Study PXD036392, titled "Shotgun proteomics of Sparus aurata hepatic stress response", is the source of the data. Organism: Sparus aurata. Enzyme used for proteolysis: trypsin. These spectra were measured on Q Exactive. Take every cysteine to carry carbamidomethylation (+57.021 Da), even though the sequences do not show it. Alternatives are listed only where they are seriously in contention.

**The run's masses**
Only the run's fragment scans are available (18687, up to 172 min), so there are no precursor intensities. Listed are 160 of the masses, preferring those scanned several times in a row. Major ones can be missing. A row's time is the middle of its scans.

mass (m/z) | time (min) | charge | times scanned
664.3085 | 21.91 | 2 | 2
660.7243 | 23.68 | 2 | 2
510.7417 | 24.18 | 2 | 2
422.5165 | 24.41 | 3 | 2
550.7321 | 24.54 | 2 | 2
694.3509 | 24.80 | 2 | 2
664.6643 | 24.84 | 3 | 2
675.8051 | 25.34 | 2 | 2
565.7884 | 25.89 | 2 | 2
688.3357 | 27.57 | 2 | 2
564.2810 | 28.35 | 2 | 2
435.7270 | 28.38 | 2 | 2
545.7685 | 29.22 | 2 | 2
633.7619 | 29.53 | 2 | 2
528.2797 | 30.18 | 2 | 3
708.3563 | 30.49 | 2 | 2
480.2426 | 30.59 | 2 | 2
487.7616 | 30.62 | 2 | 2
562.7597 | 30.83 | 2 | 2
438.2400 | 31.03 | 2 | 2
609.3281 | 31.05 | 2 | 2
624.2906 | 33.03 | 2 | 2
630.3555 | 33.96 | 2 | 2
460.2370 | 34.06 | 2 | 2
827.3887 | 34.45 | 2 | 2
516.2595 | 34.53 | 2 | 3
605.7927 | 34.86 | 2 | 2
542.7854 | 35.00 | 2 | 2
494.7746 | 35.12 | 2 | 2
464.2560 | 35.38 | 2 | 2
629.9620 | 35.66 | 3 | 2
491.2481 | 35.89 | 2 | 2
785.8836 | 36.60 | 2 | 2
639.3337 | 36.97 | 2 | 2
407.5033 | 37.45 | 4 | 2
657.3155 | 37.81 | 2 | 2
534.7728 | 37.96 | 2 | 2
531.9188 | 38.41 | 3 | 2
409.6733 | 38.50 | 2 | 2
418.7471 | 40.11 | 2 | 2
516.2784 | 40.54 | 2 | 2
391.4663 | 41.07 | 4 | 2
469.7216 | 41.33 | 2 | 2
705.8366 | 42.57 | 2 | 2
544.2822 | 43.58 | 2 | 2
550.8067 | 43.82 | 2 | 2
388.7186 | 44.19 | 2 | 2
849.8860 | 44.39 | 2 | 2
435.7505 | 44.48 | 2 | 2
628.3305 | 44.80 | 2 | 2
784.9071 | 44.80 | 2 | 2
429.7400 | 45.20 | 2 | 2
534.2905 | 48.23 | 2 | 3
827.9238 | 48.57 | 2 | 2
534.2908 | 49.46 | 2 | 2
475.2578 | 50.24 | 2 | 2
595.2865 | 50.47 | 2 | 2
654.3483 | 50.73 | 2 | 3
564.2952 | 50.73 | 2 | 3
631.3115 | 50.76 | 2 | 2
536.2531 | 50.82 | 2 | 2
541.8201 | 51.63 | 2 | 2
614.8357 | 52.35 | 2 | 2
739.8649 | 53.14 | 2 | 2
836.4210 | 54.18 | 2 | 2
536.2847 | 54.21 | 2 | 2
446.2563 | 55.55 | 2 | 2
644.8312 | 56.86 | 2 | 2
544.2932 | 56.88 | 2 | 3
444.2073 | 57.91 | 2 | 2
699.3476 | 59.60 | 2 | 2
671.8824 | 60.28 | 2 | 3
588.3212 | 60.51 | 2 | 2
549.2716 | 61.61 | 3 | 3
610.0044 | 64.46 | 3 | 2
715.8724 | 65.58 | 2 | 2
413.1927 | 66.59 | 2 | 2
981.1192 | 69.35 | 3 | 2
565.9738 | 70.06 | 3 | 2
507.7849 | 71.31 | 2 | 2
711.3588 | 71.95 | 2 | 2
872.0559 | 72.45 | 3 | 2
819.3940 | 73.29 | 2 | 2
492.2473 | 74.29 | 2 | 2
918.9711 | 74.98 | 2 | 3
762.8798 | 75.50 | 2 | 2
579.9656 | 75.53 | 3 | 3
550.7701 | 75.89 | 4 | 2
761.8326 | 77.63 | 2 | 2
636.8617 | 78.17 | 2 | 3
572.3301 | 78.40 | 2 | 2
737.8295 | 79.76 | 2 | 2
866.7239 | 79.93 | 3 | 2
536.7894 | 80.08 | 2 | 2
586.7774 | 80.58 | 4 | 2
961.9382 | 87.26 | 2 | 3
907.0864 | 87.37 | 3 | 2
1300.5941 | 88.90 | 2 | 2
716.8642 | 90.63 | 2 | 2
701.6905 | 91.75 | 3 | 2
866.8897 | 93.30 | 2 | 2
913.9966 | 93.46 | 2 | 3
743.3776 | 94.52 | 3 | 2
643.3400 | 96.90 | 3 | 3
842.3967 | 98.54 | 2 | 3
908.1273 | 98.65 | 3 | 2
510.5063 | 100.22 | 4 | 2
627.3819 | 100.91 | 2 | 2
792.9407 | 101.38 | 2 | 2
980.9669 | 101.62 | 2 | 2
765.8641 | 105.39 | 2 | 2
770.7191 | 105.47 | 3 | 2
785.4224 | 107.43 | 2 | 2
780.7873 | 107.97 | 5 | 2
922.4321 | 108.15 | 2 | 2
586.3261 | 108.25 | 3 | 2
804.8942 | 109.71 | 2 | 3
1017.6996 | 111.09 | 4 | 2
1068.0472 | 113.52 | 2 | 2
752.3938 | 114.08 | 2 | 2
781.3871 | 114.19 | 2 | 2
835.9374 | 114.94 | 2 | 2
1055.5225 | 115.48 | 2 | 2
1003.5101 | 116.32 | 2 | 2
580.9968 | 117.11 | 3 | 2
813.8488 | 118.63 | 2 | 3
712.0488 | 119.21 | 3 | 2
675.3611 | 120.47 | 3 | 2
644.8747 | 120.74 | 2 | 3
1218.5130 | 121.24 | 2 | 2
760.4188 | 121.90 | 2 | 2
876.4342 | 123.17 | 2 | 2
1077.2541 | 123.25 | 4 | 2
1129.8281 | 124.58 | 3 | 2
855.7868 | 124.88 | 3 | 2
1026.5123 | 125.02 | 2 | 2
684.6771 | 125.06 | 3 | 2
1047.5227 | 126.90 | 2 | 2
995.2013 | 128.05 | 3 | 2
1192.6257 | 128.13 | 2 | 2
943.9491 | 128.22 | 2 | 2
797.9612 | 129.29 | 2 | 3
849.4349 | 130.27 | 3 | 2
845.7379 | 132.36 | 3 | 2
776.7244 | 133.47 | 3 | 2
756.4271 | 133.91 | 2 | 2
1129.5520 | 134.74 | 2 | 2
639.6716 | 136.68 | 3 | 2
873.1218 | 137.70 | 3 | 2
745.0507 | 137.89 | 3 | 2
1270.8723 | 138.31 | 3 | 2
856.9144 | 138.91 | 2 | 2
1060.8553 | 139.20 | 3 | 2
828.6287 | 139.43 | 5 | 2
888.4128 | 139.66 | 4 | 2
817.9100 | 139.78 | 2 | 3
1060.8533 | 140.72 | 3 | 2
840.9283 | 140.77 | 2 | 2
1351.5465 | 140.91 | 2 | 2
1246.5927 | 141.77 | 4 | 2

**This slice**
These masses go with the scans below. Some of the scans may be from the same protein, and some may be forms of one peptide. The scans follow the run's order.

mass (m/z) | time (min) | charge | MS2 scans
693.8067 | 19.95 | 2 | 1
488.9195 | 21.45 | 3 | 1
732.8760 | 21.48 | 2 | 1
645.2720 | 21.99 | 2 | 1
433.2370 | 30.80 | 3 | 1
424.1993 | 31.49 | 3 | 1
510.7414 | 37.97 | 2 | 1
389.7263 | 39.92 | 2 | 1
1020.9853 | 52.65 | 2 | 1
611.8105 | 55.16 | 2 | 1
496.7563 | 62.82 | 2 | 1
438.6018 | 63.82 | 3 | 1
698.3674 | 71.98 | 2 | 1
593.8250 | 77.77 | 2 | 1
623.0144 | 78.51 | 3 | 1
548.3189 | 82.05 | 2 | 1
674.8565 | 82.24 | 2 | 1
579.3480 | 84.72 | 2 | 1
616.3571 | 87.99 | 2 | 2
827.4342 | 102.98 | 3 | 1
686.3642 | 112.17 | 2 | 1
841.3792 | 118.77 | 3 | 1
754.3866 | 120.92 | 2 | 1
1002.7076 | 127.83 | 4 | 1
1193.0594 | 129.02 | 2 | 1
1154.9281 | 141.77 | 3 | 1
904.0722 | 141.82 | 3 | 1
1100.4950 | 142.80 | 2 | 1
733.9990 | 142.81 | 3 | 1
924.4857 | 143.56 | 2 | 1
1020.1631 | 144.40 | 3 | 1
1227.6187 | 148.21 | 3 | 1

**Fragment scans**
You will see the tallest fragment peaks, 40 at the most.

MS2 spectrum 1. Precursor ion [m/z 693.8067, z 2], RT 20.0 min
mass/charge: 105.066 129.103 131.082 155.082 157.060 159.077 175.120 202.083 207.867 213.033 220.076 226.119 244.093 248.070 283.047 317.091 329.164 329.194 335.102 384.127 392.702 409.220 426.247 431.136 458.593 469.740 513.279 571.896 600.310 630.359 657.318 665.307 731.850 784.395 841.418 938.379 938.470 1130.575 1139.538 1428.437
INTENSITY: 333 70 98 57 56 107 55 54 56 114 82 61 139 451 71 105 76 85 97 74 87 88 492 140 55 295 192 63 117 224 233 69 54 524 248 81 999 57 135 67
Leading candidate: SCSNPGPSSSPPGR
Conf.: very strong, 99%
Source protein: Properdin-like (LOC115576203, A0A671W494)
Assignments:
y1 175.120
y3 329.194
y4 426.247
y5 513.279
y6 600.310
y8 784.395
y8^2 392.702
y9 841.418
y10 938.470
y10^2 469.740
y12 1139.538
b2 248.070
b3 335.102
y4-17 409.220
b3-18 317.091
b4-18 431.136
a2 220.076
int PG 155.082
int SN 202.083

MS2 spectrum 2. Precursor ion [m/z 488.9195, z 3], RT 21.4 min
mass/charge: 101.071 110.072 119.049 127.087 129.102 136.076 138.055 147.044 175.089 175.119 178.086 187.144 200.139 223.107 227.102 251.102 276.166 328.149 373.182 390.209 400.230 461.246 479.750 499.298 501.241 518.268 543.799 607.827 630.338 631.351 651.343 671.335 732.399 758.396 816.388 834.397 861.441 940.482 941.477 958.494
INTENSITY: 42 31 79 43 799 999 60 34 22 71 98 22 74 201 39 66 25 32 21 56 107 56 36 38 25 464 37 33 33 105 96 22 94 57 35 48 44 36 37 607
Leading candidate: YSGAKPETLGANTR
Conf.: very strong, 99%
Source protein: UDP-glucuronosyltransferase (LOC115582280, A0A671U3P6)
Assignments:
y1 175.119
y2 276.166
y3 390.209
y4 461.246
y5 518.268
y6 631.351
y7 732.399
y8 861.441
y9 958.494
y9^2 479.750
y10^2 543.799
y12^2 607.827
y13^2 651.343
b2 251.102
b8 834.397
y3-17 373.182
y5-17 501.241
y9-18 940.482
b8-18 816.388
a2 223.107
int AK 200.139
int PE 227.102
int PET 328.149
imm. Y 136.076
y9-18 isotope 941.477

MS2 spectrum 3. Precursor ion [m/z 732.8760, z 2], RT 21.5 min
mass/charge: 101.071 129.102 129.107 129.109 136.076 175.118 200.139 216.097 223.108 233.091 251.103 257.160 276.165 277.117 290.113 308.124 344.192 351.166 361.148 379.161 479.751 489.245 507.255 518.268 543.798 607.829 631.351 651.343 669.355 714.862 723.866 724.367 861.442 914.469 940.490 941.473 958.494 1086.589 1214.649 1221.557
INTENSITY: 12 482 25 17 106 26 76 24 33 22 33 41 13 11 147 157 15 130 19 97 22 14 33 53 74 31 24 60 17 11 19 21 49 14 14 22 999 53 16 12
Same neutral mass as scan 2, at another charge and at about the same time. Recurring here: that scan's y5, y6, y8, y9, y9^2, y10^2, y12^2 and y13^2.
Leading candidate: YSGAKPETLGANTR
Conf.: very strong, 99%
Source protein: UDP-glucuronosyltransferase (LOC115582280, A0A671U3P6)
Assignments:
y1 175.118
y2 276.165
y5 518.268
y6 631.351
y8 861.442
y9 958.494
y9^2 479.751
y10 1086.589
y10^2 543.798
y12 1214.649
y12^2 607.829
y13^2 651.343
b2 251.103
b3 308.124
b4 379.161
b5 507.255
y9-18 940.490
y9-17 941.473
b2-18 233.091
b3-18 290.113
b4-18 361.148
b5-18 489.245
a2 223.108
a4 351.166
parent-18^2 723.866
parent-17^2 724.367
int AK 200.139
int NT 216.097
int GAK 257.160
int SGAK 344.192
imm. Y 136.076

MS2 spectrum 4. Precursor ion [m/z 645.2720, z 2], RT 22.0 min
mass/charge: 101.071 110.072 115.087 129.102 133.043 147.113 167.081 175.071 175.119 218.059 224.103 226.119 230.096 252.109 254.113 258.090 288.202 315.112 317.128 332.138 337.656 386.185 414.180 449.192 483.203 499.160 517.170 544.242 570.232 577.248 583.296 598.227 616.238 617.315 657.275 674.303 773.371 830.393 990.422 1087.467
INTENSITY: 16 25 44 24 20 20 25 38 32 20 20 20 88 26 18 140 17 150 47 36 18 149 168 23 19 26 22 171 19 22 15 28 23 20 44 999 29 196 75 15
Leading candidate: DSPCGVPQNCR
Conf.: very strong, 99%
Source protein: Dipeptidyl peptidase 1 (CTSC, A0A671UTY8)
Assignments:
y1 175.119
y3 449.192
y4 577.248
y5 674.303
y5^2 337.656
y6 773.371
y7 830.393
y8 990.422
y9 1087.467
y9^2 544.242
b5 517.170
b6 616.238
y5-17 657.275
b5-18 499.160
b6-18 598.227
a2 175.071
int CG 218.059
int PQ 226.119
int PC-28 230.096
int PC 258.090
int PCG 315.112
int CGV 317.128
int PCGV 414.180
imm. Q 101.071
imm. C(cam) 133.043

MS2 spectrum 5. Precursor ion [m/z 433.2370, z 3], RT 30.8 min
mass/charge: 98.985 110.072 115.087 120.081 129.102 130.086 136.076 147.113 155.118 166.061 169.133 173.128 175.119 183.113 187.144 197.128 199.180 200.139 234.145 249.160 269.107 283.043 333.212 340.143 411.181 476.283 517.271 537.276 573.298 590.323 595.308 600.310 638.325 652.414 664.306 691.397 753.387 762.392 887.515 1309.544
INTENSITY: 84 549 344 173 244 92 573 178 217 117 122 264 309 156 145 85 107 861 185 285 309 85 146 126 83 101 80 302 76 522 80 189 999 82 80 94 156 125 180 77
Leading candidate: AAMHPVTSGLVSK
Conf.: strong, 90%
Source protein: Leukotriene A(4) hydrolase (LTA4H, A0A671UFN3)
Assignments:
y1 147.113
y2 234.145
y3 333.212
y7 691.397
y9 887.515
b4 411.181
y1-18 129.102
y1-17 130.086
a2 115.087
int AMH 340.143
imm. H 110.072

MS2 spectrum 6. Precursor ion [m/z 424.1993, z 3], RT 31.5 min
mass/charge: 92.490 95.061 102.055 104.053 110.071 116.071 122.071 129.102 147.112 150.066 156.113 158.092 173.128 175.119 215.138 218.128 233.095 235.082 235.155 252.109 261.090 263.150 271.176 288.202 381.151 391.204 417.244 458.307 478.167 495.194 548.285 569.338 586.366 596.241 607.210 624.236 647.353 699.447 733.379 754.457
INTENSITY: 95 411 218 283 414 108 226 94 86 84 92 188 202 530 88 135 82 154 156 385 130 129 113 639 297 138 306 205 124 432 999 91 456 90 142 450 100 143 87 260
Leading candidate: NHENEVMELR
Conf.: very strong, 99%
Source protein: Keratin 18a, tandem duplicate 1 (LOC115585319, A0A671U6B7) (or a close relative)
Assignments:
y1 175.119
y2 288.202
y3 417.244
y4 548.285
y5 647.353
b2 252.109
b3 381.151
b4 495.194
b5 624.236
y1-17 158.092
y2-17 271.176
b2-17 235.082
b4-17 478.167
b5-17 607.210
a5 596.241
int ME-28 233.095
int ME 261.090
imm. E 102.055
imm. M 104.053
imm. H 110.071

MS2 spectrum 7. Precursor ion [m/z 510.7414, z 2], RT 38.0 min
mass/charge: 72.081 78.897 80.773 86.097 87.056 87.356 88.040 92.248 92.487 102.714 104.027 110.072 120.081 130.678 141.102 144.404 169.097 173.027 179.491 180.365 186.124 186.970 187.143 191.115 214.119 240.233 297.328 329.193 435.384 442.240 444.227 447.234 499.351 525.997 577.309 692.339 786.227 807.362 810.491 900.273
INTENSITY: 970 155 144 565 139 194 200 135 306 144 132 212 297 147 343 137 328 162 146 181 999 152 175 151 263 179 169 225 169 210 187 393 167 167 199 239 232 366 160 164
Leading candidate: NVDDFTGPR
Conf.: very strong, 99%
Source protein: Signal peptidase complex subunit 3 (SPCS3, A0A671V648)
Assignments:
y3 329.193
y5 577.309
y6 692.339
y7 807.362
b2 214.119
a1 87.056
a2 186.124
imm. V 72.081
imm. D 88.040
imm. F 120.081

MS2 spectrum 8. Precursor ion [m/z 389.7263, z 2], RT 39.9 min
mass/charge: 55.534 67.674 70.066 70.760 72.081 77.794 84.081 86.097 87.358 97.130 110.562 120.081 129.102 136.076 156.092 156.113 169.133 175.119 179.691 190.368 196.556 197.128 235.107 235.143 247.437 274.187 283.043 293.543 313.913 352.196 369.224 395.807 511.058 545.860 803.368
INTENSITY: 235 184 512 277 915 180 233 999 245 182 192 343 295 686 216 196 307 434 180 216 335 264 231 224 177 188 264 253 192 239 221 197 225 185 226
Leading candidate: none found

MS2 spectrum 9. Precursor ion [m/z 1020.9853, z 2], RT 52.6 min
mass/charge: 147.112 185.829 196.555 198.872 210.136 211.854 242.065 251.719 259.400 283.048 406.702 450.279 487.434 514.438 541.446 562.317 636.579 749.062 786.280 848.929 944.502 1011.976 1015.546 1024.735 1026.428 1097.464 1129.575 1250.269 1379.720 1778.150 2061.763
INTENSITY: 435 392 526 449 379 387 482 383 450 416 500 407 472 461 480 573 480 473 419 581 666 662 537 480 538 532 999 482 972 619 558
Leading candidate: ETDCGVHINAGPEVGVASTK
Conf.: strong, 90%
Source protein: glutamine--fructose-6-phosphate transaminase (isomerizing) (GFPT1, A0A671UJ77)
Assignments:
y1 147.112
y6 562.317
y10 944.502
y11 1015.546
y12 1129.575
y14 1379.720
b9 1026.428
b10 1097.464
parent-18^2 1011.976

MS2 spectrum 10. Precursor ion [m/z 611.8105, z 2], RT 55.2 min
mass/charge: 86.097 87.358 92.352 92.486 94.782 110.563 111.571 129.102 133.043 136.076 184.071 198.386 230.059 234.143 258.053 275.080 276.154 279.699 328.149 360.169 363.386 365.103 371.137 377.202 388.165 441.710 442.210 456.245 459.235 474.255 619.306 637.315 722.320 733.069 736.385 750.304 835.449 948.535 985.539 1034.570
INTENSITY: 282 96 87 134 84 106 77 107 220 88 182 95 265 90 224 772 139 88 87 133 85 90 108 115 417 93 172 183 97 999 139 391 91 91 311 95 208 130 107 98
Leading candidate: CNLVVYPTEK
Conf.: very strong, 99%
Source protein: LIM and SH3 domain protein 1 (LASP1, A0A671W8L0)
Assignments:
y2 276.154
y3 377.202
y4 474.255
y5 637.315
y6 736.385
y7 835.449
y8 948.535
b2 275.080
b3 388.165
y1-18 129.102
y4-18 456.245
y5-18 619.306
b2-17 258.053
b3-17 371.137
a1 133.043
a3 360.169
int PTE 328.149
imm. L/I 86.097
imm. Y 136.076

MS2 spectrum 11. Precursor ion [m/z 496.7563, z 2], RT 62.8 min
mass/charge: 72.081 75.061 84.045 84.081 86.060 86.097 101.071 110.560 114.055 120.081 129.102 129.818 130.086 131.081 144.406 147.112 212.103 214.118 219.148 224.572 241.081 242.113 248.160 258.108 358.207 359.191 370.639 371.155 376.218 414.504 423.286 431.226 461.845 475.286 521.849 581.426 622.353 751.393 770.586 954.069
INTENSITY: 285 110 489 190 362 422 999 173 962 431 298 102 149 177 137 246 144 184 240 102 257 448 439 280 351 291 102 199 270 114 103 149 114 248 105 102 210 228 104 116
Leading candidate: (ac)-AQEFVQTK
Conf.: very strong, 99%
Source protein: Glutaredoxin (thioltransferase) (GLRX, A0A671U4I7)
Assignments:
y1 147.112
y2 248.160
y3 376.218
y4 475.286
y5 622.353
y6 751.393
b1 114.055
b2 242.113
b3 371.155
y1-18 129.102
y1-17 130.086
y3-18 358.207
y3-17 359.191
y7-18^2 431.226
a1 86.060
a2 214.118
int QE 258.108
imm. V 72.081
imm. E-18 84.045
imm. K-17 84.081
imm. Q 101.071
imm. F 120.081

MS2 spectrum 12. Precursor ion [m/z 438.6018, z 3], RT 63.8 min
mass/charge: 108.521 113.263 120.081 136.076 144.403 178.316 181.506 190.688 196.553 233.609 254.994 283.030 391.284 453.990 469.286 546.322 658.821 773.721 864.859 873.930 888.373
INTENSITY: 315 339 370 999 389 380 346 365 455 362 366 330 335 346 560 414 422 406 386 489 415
Leading candidate: RAGIAVTVAGLTGK
Conf.: weak, 60%
Source protein: protein deglycase (PARK7, A0A671VZE2), if the peptide is right
Assignments:
y6 546.322
b5 469.286

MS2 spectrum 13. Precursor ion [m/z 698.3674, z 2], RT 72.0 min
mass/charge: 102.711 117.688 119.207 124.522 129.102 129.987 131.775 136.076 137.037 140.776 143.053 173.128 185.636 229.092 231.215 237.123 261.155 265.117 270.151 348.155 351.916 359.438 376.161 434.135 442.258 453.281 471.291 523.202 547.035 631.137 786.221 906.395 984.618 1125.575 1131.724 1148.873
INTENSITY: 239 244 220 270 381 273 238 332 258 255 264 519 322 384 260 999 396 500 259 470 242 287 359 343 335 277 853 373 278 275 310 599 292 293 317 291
Leading candidate: TYTVANQFPLNK
Conf.: strong, 90%
Source protein: Elongation factor 1-beta (FARSB, A0A671XBF5)
Assignments:
y2 261.155
y4 471.291
b2 265.117
y1-18 129.102
y4-18 453.281
b3-18 348.155
a2 237.123
imm. Y 136.076

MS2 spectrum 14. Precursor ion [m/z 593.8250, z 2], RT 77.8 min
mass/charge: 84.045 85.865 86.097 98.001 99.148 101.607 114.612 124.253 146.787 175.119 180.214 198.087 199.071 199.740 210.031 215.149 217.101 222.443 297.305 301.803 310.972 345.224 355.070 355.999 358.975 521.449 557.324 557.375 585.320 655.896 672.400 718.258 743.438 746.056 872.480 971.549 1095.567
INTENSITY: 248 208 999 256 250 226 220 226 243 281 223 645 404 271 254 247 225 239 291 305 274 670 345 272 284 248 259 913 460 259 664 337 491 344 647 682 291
Leading candidate: QSVEADIVGLR
Conf.: very strong, 99%
Source protein: Keratin 18a, tandem duplicate 1 (LOC115585319, A0A671U6B7) (or a close relative)
Assignments:
y1 175.119
y3 345.224
y5 557.375
y6 672.400
y7 743.438
y8 872.480
y9 971.549
b2-18 198.087
b2-17 199.071
imm. E-18 84.045
imm. L/I 86.097

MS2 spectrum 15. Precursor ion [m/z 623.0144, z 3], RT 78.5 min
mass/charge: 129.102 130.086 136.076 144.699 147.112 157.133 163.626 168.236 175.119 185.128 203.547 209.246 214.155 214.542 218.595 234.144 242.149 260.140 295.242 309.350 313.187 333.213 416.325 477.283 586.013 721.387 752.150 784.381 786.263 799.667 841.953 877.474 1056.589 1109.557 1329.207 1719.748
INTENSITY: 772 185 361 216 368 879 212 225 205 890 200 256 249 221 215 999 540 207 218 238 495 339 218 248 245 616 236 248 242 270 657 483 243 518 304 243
Leading candidate: LAGALAEEGRPLDQIVSK
Conf.: strong, 90%
Source protein: Triokinase/FMN cyclase (TKFC, A0A671VJH6)
Assignments:
y1 147.112
y2 234.144
y3 333.213
y13^2 721.387
y16^2 841.953
y17^2 877.474
b2 185.128
b3 242.149
b4 313.187
y1-18 129.102
y1-17 130.086
a2 157.133
a3 214.155

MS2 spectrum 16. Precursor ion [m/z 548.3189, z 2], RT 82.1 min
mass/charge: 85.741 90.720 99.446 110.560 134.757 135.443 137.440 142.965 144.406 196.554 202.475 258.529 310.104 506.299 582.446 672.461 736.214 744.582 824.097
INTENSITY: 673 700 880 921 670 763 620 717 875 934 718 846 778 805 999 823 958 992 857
Leading candidate: HKPVQPVYK
Conf.: weak, 60%
Source protein: Palladin (PALLD, A0A671WK88), if the peptide is right
Assignments:
y4 506.299

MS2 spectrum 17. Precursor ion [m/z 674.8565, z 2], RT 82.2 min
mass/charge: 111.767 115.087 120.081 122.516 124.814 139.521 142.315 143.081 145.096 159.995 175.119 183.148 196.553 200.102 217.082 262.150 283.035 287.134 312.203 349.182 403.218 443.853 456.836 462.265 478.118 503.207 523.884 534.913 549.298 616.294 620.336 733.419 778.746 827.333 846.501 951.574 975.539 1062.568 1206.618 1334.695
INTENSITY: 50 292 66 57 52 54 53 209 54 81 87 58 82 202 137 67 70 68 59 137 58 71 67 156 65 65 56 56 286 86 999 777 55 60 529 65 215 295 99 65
Leading candidate: AAGSSELLASLSSR
Conf.: very strong, 99%
Source protein: Probable imidazolonepropionase (AMDHD1, A0A671WWB4)
Assignments:
y1 175.119
y2 262.150
y3 349.182
y4 462.265
y5 549.298
y6 620.336
y7 733.419
y8 846.501
y9 975.539
y10 1062.568
b2 143.081
b3 200.102
b4 287.134
b6 503.207
b7 616.294
a2 115.087
int SE 217.082

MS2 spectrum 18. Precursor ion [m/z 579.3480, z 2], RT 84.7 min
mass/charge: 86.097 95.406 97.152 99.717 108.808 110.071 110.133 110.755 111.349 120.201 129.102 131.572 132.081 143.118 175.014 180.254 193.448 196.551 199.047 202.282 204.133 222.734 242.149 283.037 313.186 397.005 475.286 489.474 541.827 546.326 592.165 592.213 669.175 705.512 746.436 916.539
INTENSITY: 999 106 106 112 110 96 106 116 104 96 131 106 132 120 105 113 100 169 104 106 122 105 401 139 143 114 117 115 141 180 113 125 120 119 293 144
Leading candidate: AGIAVTVAGLTGK
Conf.: very strong, 99%
Source protein: protein deglycase (PARK7, A0A671VZE2)
Assignments:
y2 204.133
y5 475.286
y6 546.326
y8 746.436
y10 916.539
b3 242.149
b4 313.186
y1-18 129.102
imm. L/I 86.097

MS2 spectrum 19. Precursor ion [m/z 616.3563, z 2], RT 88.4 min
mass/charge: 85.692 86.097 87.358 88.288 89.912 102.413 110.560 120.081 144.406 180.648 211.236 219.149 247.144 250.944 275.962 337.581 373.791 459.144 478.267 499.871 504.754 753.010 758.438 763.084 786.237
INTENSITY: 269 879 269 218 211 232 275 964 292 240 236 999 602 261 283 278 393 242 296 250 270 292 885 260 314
Leading candidate: FVINPSGGLISK
Conf.: weak, 60%
Source protein: Sterol carrier protein 2 (SCP2, A0A671V0N2), if the peptide is right
Assignments:
y8 758.438
b2 247.144
a2 219.149
imm. L/I 86.097
imm. F 120.081

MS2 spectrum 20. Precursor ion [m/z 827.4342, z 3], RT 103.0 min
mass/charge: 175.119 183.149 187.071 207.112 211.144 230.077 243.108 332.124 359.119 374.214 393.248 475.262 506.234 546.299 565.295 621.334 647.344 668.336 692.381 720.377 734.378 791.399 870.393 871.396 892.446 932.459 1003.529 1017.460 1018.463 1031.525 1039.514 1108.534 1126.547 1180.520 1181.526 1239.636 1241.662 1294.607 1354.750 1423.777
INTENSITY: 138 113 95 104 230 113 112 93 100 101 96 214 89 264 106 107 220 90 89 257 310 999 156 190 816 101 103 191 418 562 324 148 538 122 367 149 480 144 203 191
Leading candidate: AGNALVGHPDVPLISFTGSTATAQR
Conf.: very strong, 99%
Source protein: 2-aminomuconic semialdehyde dehydrogenase (ALDH8A1, A0A671W9X5)
Assignments:
y1 175.119
y3 374.214
y4 475.262
y5 546.299
y6 647.344
y7 734.378
y8 791.399
y9 892.446
y10 1039.514
y11 1126.547
y12 1239.636
b3 243.108
b8 720.377
b10 932.459
b11 1031.525
b13 1241.662
b13^2 621.334
b14 1354.750
b21^2 1003.529
y11-18 1108.534
b15-18 1423.777
a8 692.381
int PL-28 183.149
int PL 211.144
Probable second peptide in the scan: DGGELYFSDVYSSGR/2 at m/z 826.36, with b3 230.077, b4 359.119, y6 668.336, y8 870.393, y9 1017.460, y10 1180.520

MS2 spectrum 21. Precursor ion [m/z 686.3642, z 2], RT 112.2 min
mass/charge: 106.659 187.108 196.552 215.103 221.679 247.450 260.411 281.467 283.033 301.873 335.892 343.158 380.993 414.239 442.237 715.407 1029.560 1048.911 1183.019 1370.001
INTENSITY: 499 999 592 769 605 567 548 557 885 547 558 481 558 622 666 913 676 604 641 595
Leading candidate: DVGANSILQDIAR
Conf.: strong, 90%
Source protein: Eukaryotic translation elongation factor 1 delta b (guanine nucleotide exchange protein) (EEF1D, A0A671VTI6)
Assignments:
y6 715.407
y9 1029.560
b2 215.103
b4 343.158
a2 187.108

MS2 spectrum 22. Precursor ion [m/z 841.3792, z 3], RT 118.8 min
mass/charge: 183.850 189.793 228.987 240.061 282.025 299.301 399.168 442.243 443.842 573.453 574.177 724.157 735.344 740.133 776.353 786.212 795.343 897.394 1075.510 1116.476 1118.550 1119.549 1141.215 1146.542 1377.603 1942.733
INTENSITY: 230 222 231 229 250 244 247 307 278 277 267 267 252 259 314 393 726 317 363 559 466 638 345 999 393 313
Leading candidate: ELRDFDLEGAPYGYTPFCESR
Conf.: strong, 90%
Source protein: UDP-glucose ceramide glucosyltransferase-like 1 (UGGT1, A0A671YMB6)
Assignments:
y6 795.343
y9 1116.476
b6 776.353
b9 1075.510
b10 1146.542
a10 1118.550
a10 isotope 1119.549

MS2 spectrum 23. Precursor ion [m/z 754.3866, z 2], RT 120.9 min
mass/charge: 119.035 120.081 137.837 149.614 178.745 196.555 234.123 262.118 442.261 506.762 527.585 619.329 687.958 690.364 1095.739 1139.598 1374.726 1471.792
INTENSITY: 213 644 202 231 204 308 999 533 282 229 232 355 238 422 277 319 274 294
Leading candidate: NFVTDQLATLEEK
Conf.: strong, 90%
Source protein: Receptor expression-enhancing protein (zgc:101744, A0A671VCX6)
Assignments:
y5 619.329
y6 690.364
b2 262.118
a2 234.123
imm. F 120.081

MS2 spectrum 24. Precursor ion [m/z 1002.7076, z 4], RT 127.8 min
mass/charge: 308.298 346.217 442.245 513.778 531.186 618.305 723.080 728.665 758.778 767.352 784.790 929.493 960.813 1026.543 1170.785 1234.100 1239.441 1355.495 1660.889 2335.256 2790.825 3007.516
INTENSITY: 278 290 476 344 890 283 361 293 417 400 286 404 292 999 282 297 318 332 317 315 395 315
Leading candidate: GNAAVECLAHGQWSAPFPTCGDPLGCNNPPTLADGDIK
Conf.: weak, 60%
Source protein: Sushi domain-containing protein (A0A671VP16), if the peptide is right
Assignments:
y6 618.305
y9 929.493
y10 1026.543
y10^2 513.778
int PTCGD 531.186

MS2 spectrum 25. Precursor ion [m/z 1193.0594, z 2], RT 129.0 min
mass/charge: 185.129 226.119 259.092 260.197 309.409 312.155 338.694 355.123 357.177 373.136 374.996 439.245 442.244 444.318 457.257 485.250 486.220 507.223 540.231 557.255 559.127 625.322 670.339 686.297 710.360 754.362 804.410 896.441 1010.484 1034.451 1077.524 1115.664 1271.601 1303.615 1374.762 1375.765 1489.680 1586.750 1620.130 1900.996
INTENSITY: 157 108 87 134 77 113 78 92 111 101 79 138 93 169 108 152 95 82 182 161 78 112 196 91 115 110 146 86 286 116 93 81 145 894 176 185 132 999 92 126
Leading candidate: AIEENLEPWPESWNTEEALK
Conf.: strong, 90%
Source protein: Phosphoglucomutase 2 (PGM2, A0A671TY70)
Assignments:
y2 260.197
y7 804.410
y9 1077.524
y11 1303.615
y12 1489.680
y13 1586.750
b2 185.129
b5 557.255
b6 670.339
b8 896.441
b5-17 540.231
int EE 259.092
int EEN-18 355.123
int ENL 357.177
int EEN 373.136
int IEEN 486.220
Probable second peptide in the scan: VFTHPQWNPYTINNDIALIK/2 at m/z 1192.63, with y4 444.318, b4 485.250, b6 710.360, b8 1010.484, y12 1374.762

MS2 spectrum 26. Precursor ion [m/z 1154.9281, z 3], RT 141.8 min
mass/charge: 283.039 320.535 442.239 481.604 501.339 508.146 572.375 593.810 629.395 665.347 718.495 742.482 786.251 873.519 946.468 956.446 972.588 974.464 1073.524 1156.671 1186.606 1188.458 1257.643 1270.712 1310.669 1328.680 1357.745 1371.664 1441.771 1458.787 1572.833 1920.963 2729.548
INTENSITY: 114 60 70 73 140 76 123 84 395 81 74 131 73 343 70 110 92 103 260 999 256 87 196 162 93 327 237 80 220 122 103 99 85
Leading candidate: EYTLSHGSVVIAAITSCTNTSNPSVMLGAGLLAK
Conf.: very strong, 99%
Source protein: Cytoplasmic aconitate hydratase (ACO1, A0A671UBD4)
Assignments:
y5 501.339
y6 572.375
y7 629.395
y8 742.482
y9 873.519
y10 972.588
y12 1156.671
y13 1270.712
y14 1357.745
y15 1458.787
y16 1572.833
y19 1920.963
b9 974.464
b10 1073.524
b11 1186.606
b11^2 593.810
b12 1257.643
b13 1328.680
b14 1441.771
b9-18 956.446
b13-18 1310.669

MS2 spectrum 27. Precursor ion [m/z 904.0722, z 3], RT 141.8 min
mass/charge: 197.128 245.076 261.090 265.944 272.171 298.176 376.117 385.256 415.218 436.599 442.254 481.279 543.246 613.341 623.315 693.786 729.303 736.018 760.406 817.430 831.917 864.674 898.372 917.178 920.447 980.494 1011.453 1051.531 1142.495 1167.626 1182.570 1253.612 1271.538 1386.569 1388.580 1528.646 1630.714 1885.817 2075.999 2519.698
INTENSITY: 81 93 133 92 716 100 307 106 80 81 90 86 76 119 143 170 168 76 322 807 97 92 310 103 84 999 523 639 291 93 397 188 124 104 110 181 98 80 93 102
Leading candidate: SDVIHACDIMEDAAMAYGFNNIPR
Conf.: very strong, 99%
Source protein: Elongation factor 1-beta (FARSB, A0A671XBF5)
Assignments:
y2 272.171
y3 385.256
y5 613.341
y6 760.406
y7 817.430
y8 980.494
y9 1051.531
y10 1182.570
y11 1253.612
b4 415.218
b6 623.315
b8 898.372
b9 1011.453
b10 1142.495
b11 1271.538
b12 1386.569
b12^2 693.786
b13^2 729.303
b14 1528.646
int ED 245.076
int ME 261.090
int MED 376.117

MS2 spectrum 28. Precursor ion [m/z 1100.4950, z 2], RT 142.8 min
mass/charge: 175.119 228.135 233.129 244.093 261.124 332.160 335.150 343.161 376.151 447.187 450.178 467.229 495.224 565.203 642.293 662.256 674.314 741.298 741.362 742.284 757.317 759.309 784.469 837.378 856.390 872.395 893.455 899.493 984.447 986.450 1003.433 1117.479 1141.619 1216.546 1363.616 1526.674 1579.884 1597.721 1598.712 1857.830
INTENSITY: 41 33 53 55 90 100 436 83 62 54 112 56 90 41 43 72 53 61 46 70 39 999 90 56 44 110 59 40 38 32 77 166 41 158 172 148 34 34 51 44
Leading candidate: VQDPYAYFVNMLPPDDCR
Conf.: very strong, 99%
Source protein: Cofilin 1 (CFL1, A0A671TTS1)
Assignments:
y1 175.119
y2 335.150
y3 450.178
y4 565.203
y5 662.256
y6 759.309
y7 872.395
y8 1003.433
y9 1117.479
y10 1216.546
y11 1363.616
y12 1526.674
y13 1597.721
y15 1857.830
b2 228.135
b3 343.161
b6 674.314
b7 837.378
b8 984.447
y6-18 741.298
y6-17 742.284
int PY-28 233.129
int QD 244.093
int PY 261.124
int PYA 332.160
int DPY 376.151
int DPYA 447.187
int PYAY 495.224
int PYAYF 642.293
int PYAYFV 741.362
y13 isotope 1598.712

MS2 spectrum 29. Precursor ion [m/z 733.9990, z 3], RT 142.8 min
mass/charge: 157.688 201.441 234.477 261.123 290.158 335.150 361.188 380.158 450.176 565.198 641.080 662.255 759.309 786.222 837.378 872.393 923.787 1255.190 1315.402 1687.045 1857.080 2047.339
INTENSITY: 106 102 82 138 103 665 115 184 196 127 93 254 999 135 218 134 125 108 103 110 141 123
The same neutral mass as scan 28, in a different charge state and at about the same time. Shared peaks include that scan's b7, y2, y3, y4, y5, y6 and y7.
Leading candidate: VQDPYAYFVNMLPPDDCR
Conf.: strong, 90%
Source protein: Cofilin 1 (CFL1, A0A671TTS1)
Assignments:
y2 335.150
y3 450.176
y4 565.198
y5 662.255
y6 759.309
y6^2 380.158
y7 872.393
b7 837.378
int PY 261.123
int FVN 361.188

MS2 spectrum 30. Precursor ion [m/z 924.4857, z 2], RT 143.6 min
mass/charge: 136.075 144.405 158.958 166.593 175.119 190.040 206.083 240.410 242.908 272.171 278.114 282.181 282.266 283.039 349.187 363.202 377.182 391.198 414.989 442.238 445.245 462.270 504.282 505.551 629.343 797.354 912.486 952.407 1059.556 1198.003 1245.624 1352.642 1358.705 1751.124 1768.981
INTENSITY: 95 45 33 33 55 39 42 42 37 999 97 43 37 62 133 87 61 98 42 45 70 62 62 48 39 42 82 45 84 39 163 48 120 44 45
Leading candidate: VGGYILGEFGNLIAGDPR
Conf.: strong, 90%
Source protein: AP-2 complex subunit alpha (AP2A1, A0A671YC99)
Assignments:
y1 175.119
y2 272.171
y9 912.486
y10 1059.556
y12 1245.624
y13 1358.705
b4 377.182
a4 349.187
int GGY 278.114
int GGYI 391.198
imm. Y 136.075

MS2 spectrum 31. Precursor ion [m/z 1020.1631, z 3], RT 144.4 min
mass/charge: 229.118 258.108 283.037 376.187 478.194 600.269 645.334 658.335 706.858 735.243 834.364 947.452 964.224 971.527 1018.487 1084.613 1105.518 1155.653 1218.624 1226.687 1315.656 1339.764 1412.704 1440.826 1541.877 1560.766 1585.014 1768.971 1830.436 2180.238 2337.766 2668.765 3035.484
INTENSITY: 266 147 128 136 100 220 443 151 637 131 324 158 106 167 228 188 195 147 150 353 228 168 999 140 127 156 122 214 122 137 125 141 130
Leading candidate: DIFSQYASLTGTQSFPPLSALAYHQCR
Conf.: strong, 90%
Source protein: Neutral alpha-glucosidase AB (GANAB, A0A671WPC5)
Assignments:
y4 600.269
y6 834.364
y7 947.452
y8 1018.487
y9 1105.518
y11 1315.656
y11^2 658.335
y12 1412.704
y12^2 706.858
b2 229.118
b3 376.187

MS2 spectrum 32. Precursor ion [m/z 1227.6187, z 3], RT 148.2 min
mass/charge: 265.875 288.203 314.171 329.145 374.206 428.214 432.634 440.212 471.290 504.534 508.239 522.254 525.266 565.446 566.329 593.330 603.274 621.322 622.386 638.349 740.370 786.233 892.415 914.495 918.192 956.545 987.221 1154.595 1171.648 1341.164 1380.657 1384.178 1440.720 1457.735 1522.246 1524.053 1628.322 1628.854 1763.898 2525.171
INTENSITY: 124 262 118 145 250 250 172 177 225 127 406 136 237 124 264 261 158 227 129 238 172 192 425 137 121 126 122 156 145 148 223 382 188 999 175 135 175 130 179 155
Leading candidate: VVDNPIYLSDMGAALTGAESHELQDVLEEINIPK
Conf.: weak, 60%
Source protein: endopeptidase La (LONP1, A0A671UXJ5), if the peptide is right
Assignments:
y4 471.290
y15 1763.898
y26^2 1384.178
y27^2 1440.720
y28^2 1522.246
b3 314.171
b4 428.214
b5 525.266
b6 638.349
b8 914.495
b5-17 508.239
b6-17 621.322
int VDN 329.145
int PIY 374.206
int DNPI 440.212

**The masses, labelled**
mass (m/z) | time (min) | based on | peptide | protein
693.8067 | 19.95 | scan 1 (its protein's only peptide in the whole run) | SCSNPGPSSSPPGR | Properdin-like (A0A671W494) (rests on one peptide)
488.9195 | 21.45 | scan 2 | YSGAKPETLGANTR | UDP-glucuronosyltransferase (A0A671U3P6)
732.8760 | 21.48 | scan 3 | YSGAKPETLGANTR | UDP-glucuronosyltransferase (A0A671U3P6)
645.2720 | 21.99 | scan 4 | DSPCGVPQNCR | CTSC
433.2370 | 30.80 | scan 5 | AAMHPVTSGLVSK | LTA4H
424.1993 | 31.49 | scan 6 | NHENEVMELR | Keratin 18a, tandem duplicate 1 (A0A671U6B7) (or a close relative)
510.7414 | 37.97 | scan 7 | NVDDFTGPR | SPCS3
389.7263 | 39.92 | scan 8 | no label | -
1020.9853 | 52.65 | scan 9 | ETDCGVHINAGPEVGVASTK | GFPT1
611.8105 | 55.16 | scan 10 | CNLVVYPTEK | LASP1
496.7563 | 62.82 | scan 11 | (ac)-AQEFVQTK | GLRX
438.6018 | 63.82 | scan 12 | RAGIAVTVAGLTGK (uncertain) | PARK7, if the peptide is right
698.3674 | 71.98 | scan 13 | TYTVANQFPLNK | FARSB
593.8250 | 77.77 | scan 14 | QSVEADIVGLR | Keratin 18a, tandem duplicate 1 (A0A671U6B7) (or a close relative)
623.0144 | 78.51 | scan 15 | LAGALAEEGRPLDQIVSK | TKFC
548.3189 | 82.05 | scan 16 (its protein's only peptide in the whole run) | HKPVQPVYK (uncertain) | PALLD, if the peptide is right (rests on one peptide)
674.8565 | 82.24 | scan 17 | AAGSSELLASLSSR | AMDHD1
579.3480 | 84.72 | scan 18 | AGIAVTVAGLTGK | PARK7
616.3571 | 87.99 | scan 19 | FVINPSGGLISK (uncertain) | SCP2, if the peptide is right
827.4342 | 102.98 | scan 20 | AGNALVGHPDVPLISFTGSTATAQR | ALDH8A1
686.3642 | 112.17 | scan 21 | DVGANSILQDIAR | EEF1D
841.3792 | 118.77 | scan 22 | ELRDFDLEGAPYGYTPFCESR | UGGT1
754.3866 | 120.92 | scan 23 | NFVTDQLATLEEK | Receptor expression-enhancing protein (A0A671VCX6)
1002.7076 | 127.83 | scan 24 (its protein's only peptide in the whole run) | GNAAVECLAHGQWSAPFPTCGDPLGCNNPPTLADGDIK (uncertain) | Sushi domain-containing protein (A0A671VP16), if the peptide is right (rests on one peptide)
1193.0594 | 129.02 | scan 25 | AIEENLEPWPESWNTEEALK | PGM2
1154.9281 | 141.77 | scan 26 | EYTLSHGSVVIAAITSCTNTSNPSVMLGAGLLAK | ACO1
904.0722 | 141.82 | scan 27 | SDVIHACDIMEDAAMAYGFNNIPR | FARSB
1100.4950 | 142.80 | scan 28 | VQDPYAYFVNMLPPDDCR | CFL1
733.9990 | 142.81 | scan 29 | VQDPYAYFVNMLPPDDCR | CFL1
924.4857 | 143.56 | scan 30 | VGGYILGEFGNLIAGDPR | AP2A1
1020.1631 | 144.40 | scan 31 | DIFSQYASLTGTQSFPPLSALAYHQCR | GANAB
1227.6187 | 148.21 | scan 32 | VVDNPIYLSDMGAALTGAESHELQDVLEEINIPK (uncertain) | LONP1, if the peptide is right

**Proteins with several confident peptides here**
- Scans 6 and 14: 2 peptides of Keratin 18a, tandem duplicate 1 (LOC115585319, A0A671U6B7). These scans cover residues 177-187 and 217-226 of its 427 residues.
- Scans 13 and 27: 2 peptides of Elongation factor 1-beta (FARSB, A0A671XBF5). These scans cover residues 357-380 and 385-396 of its 849 residues.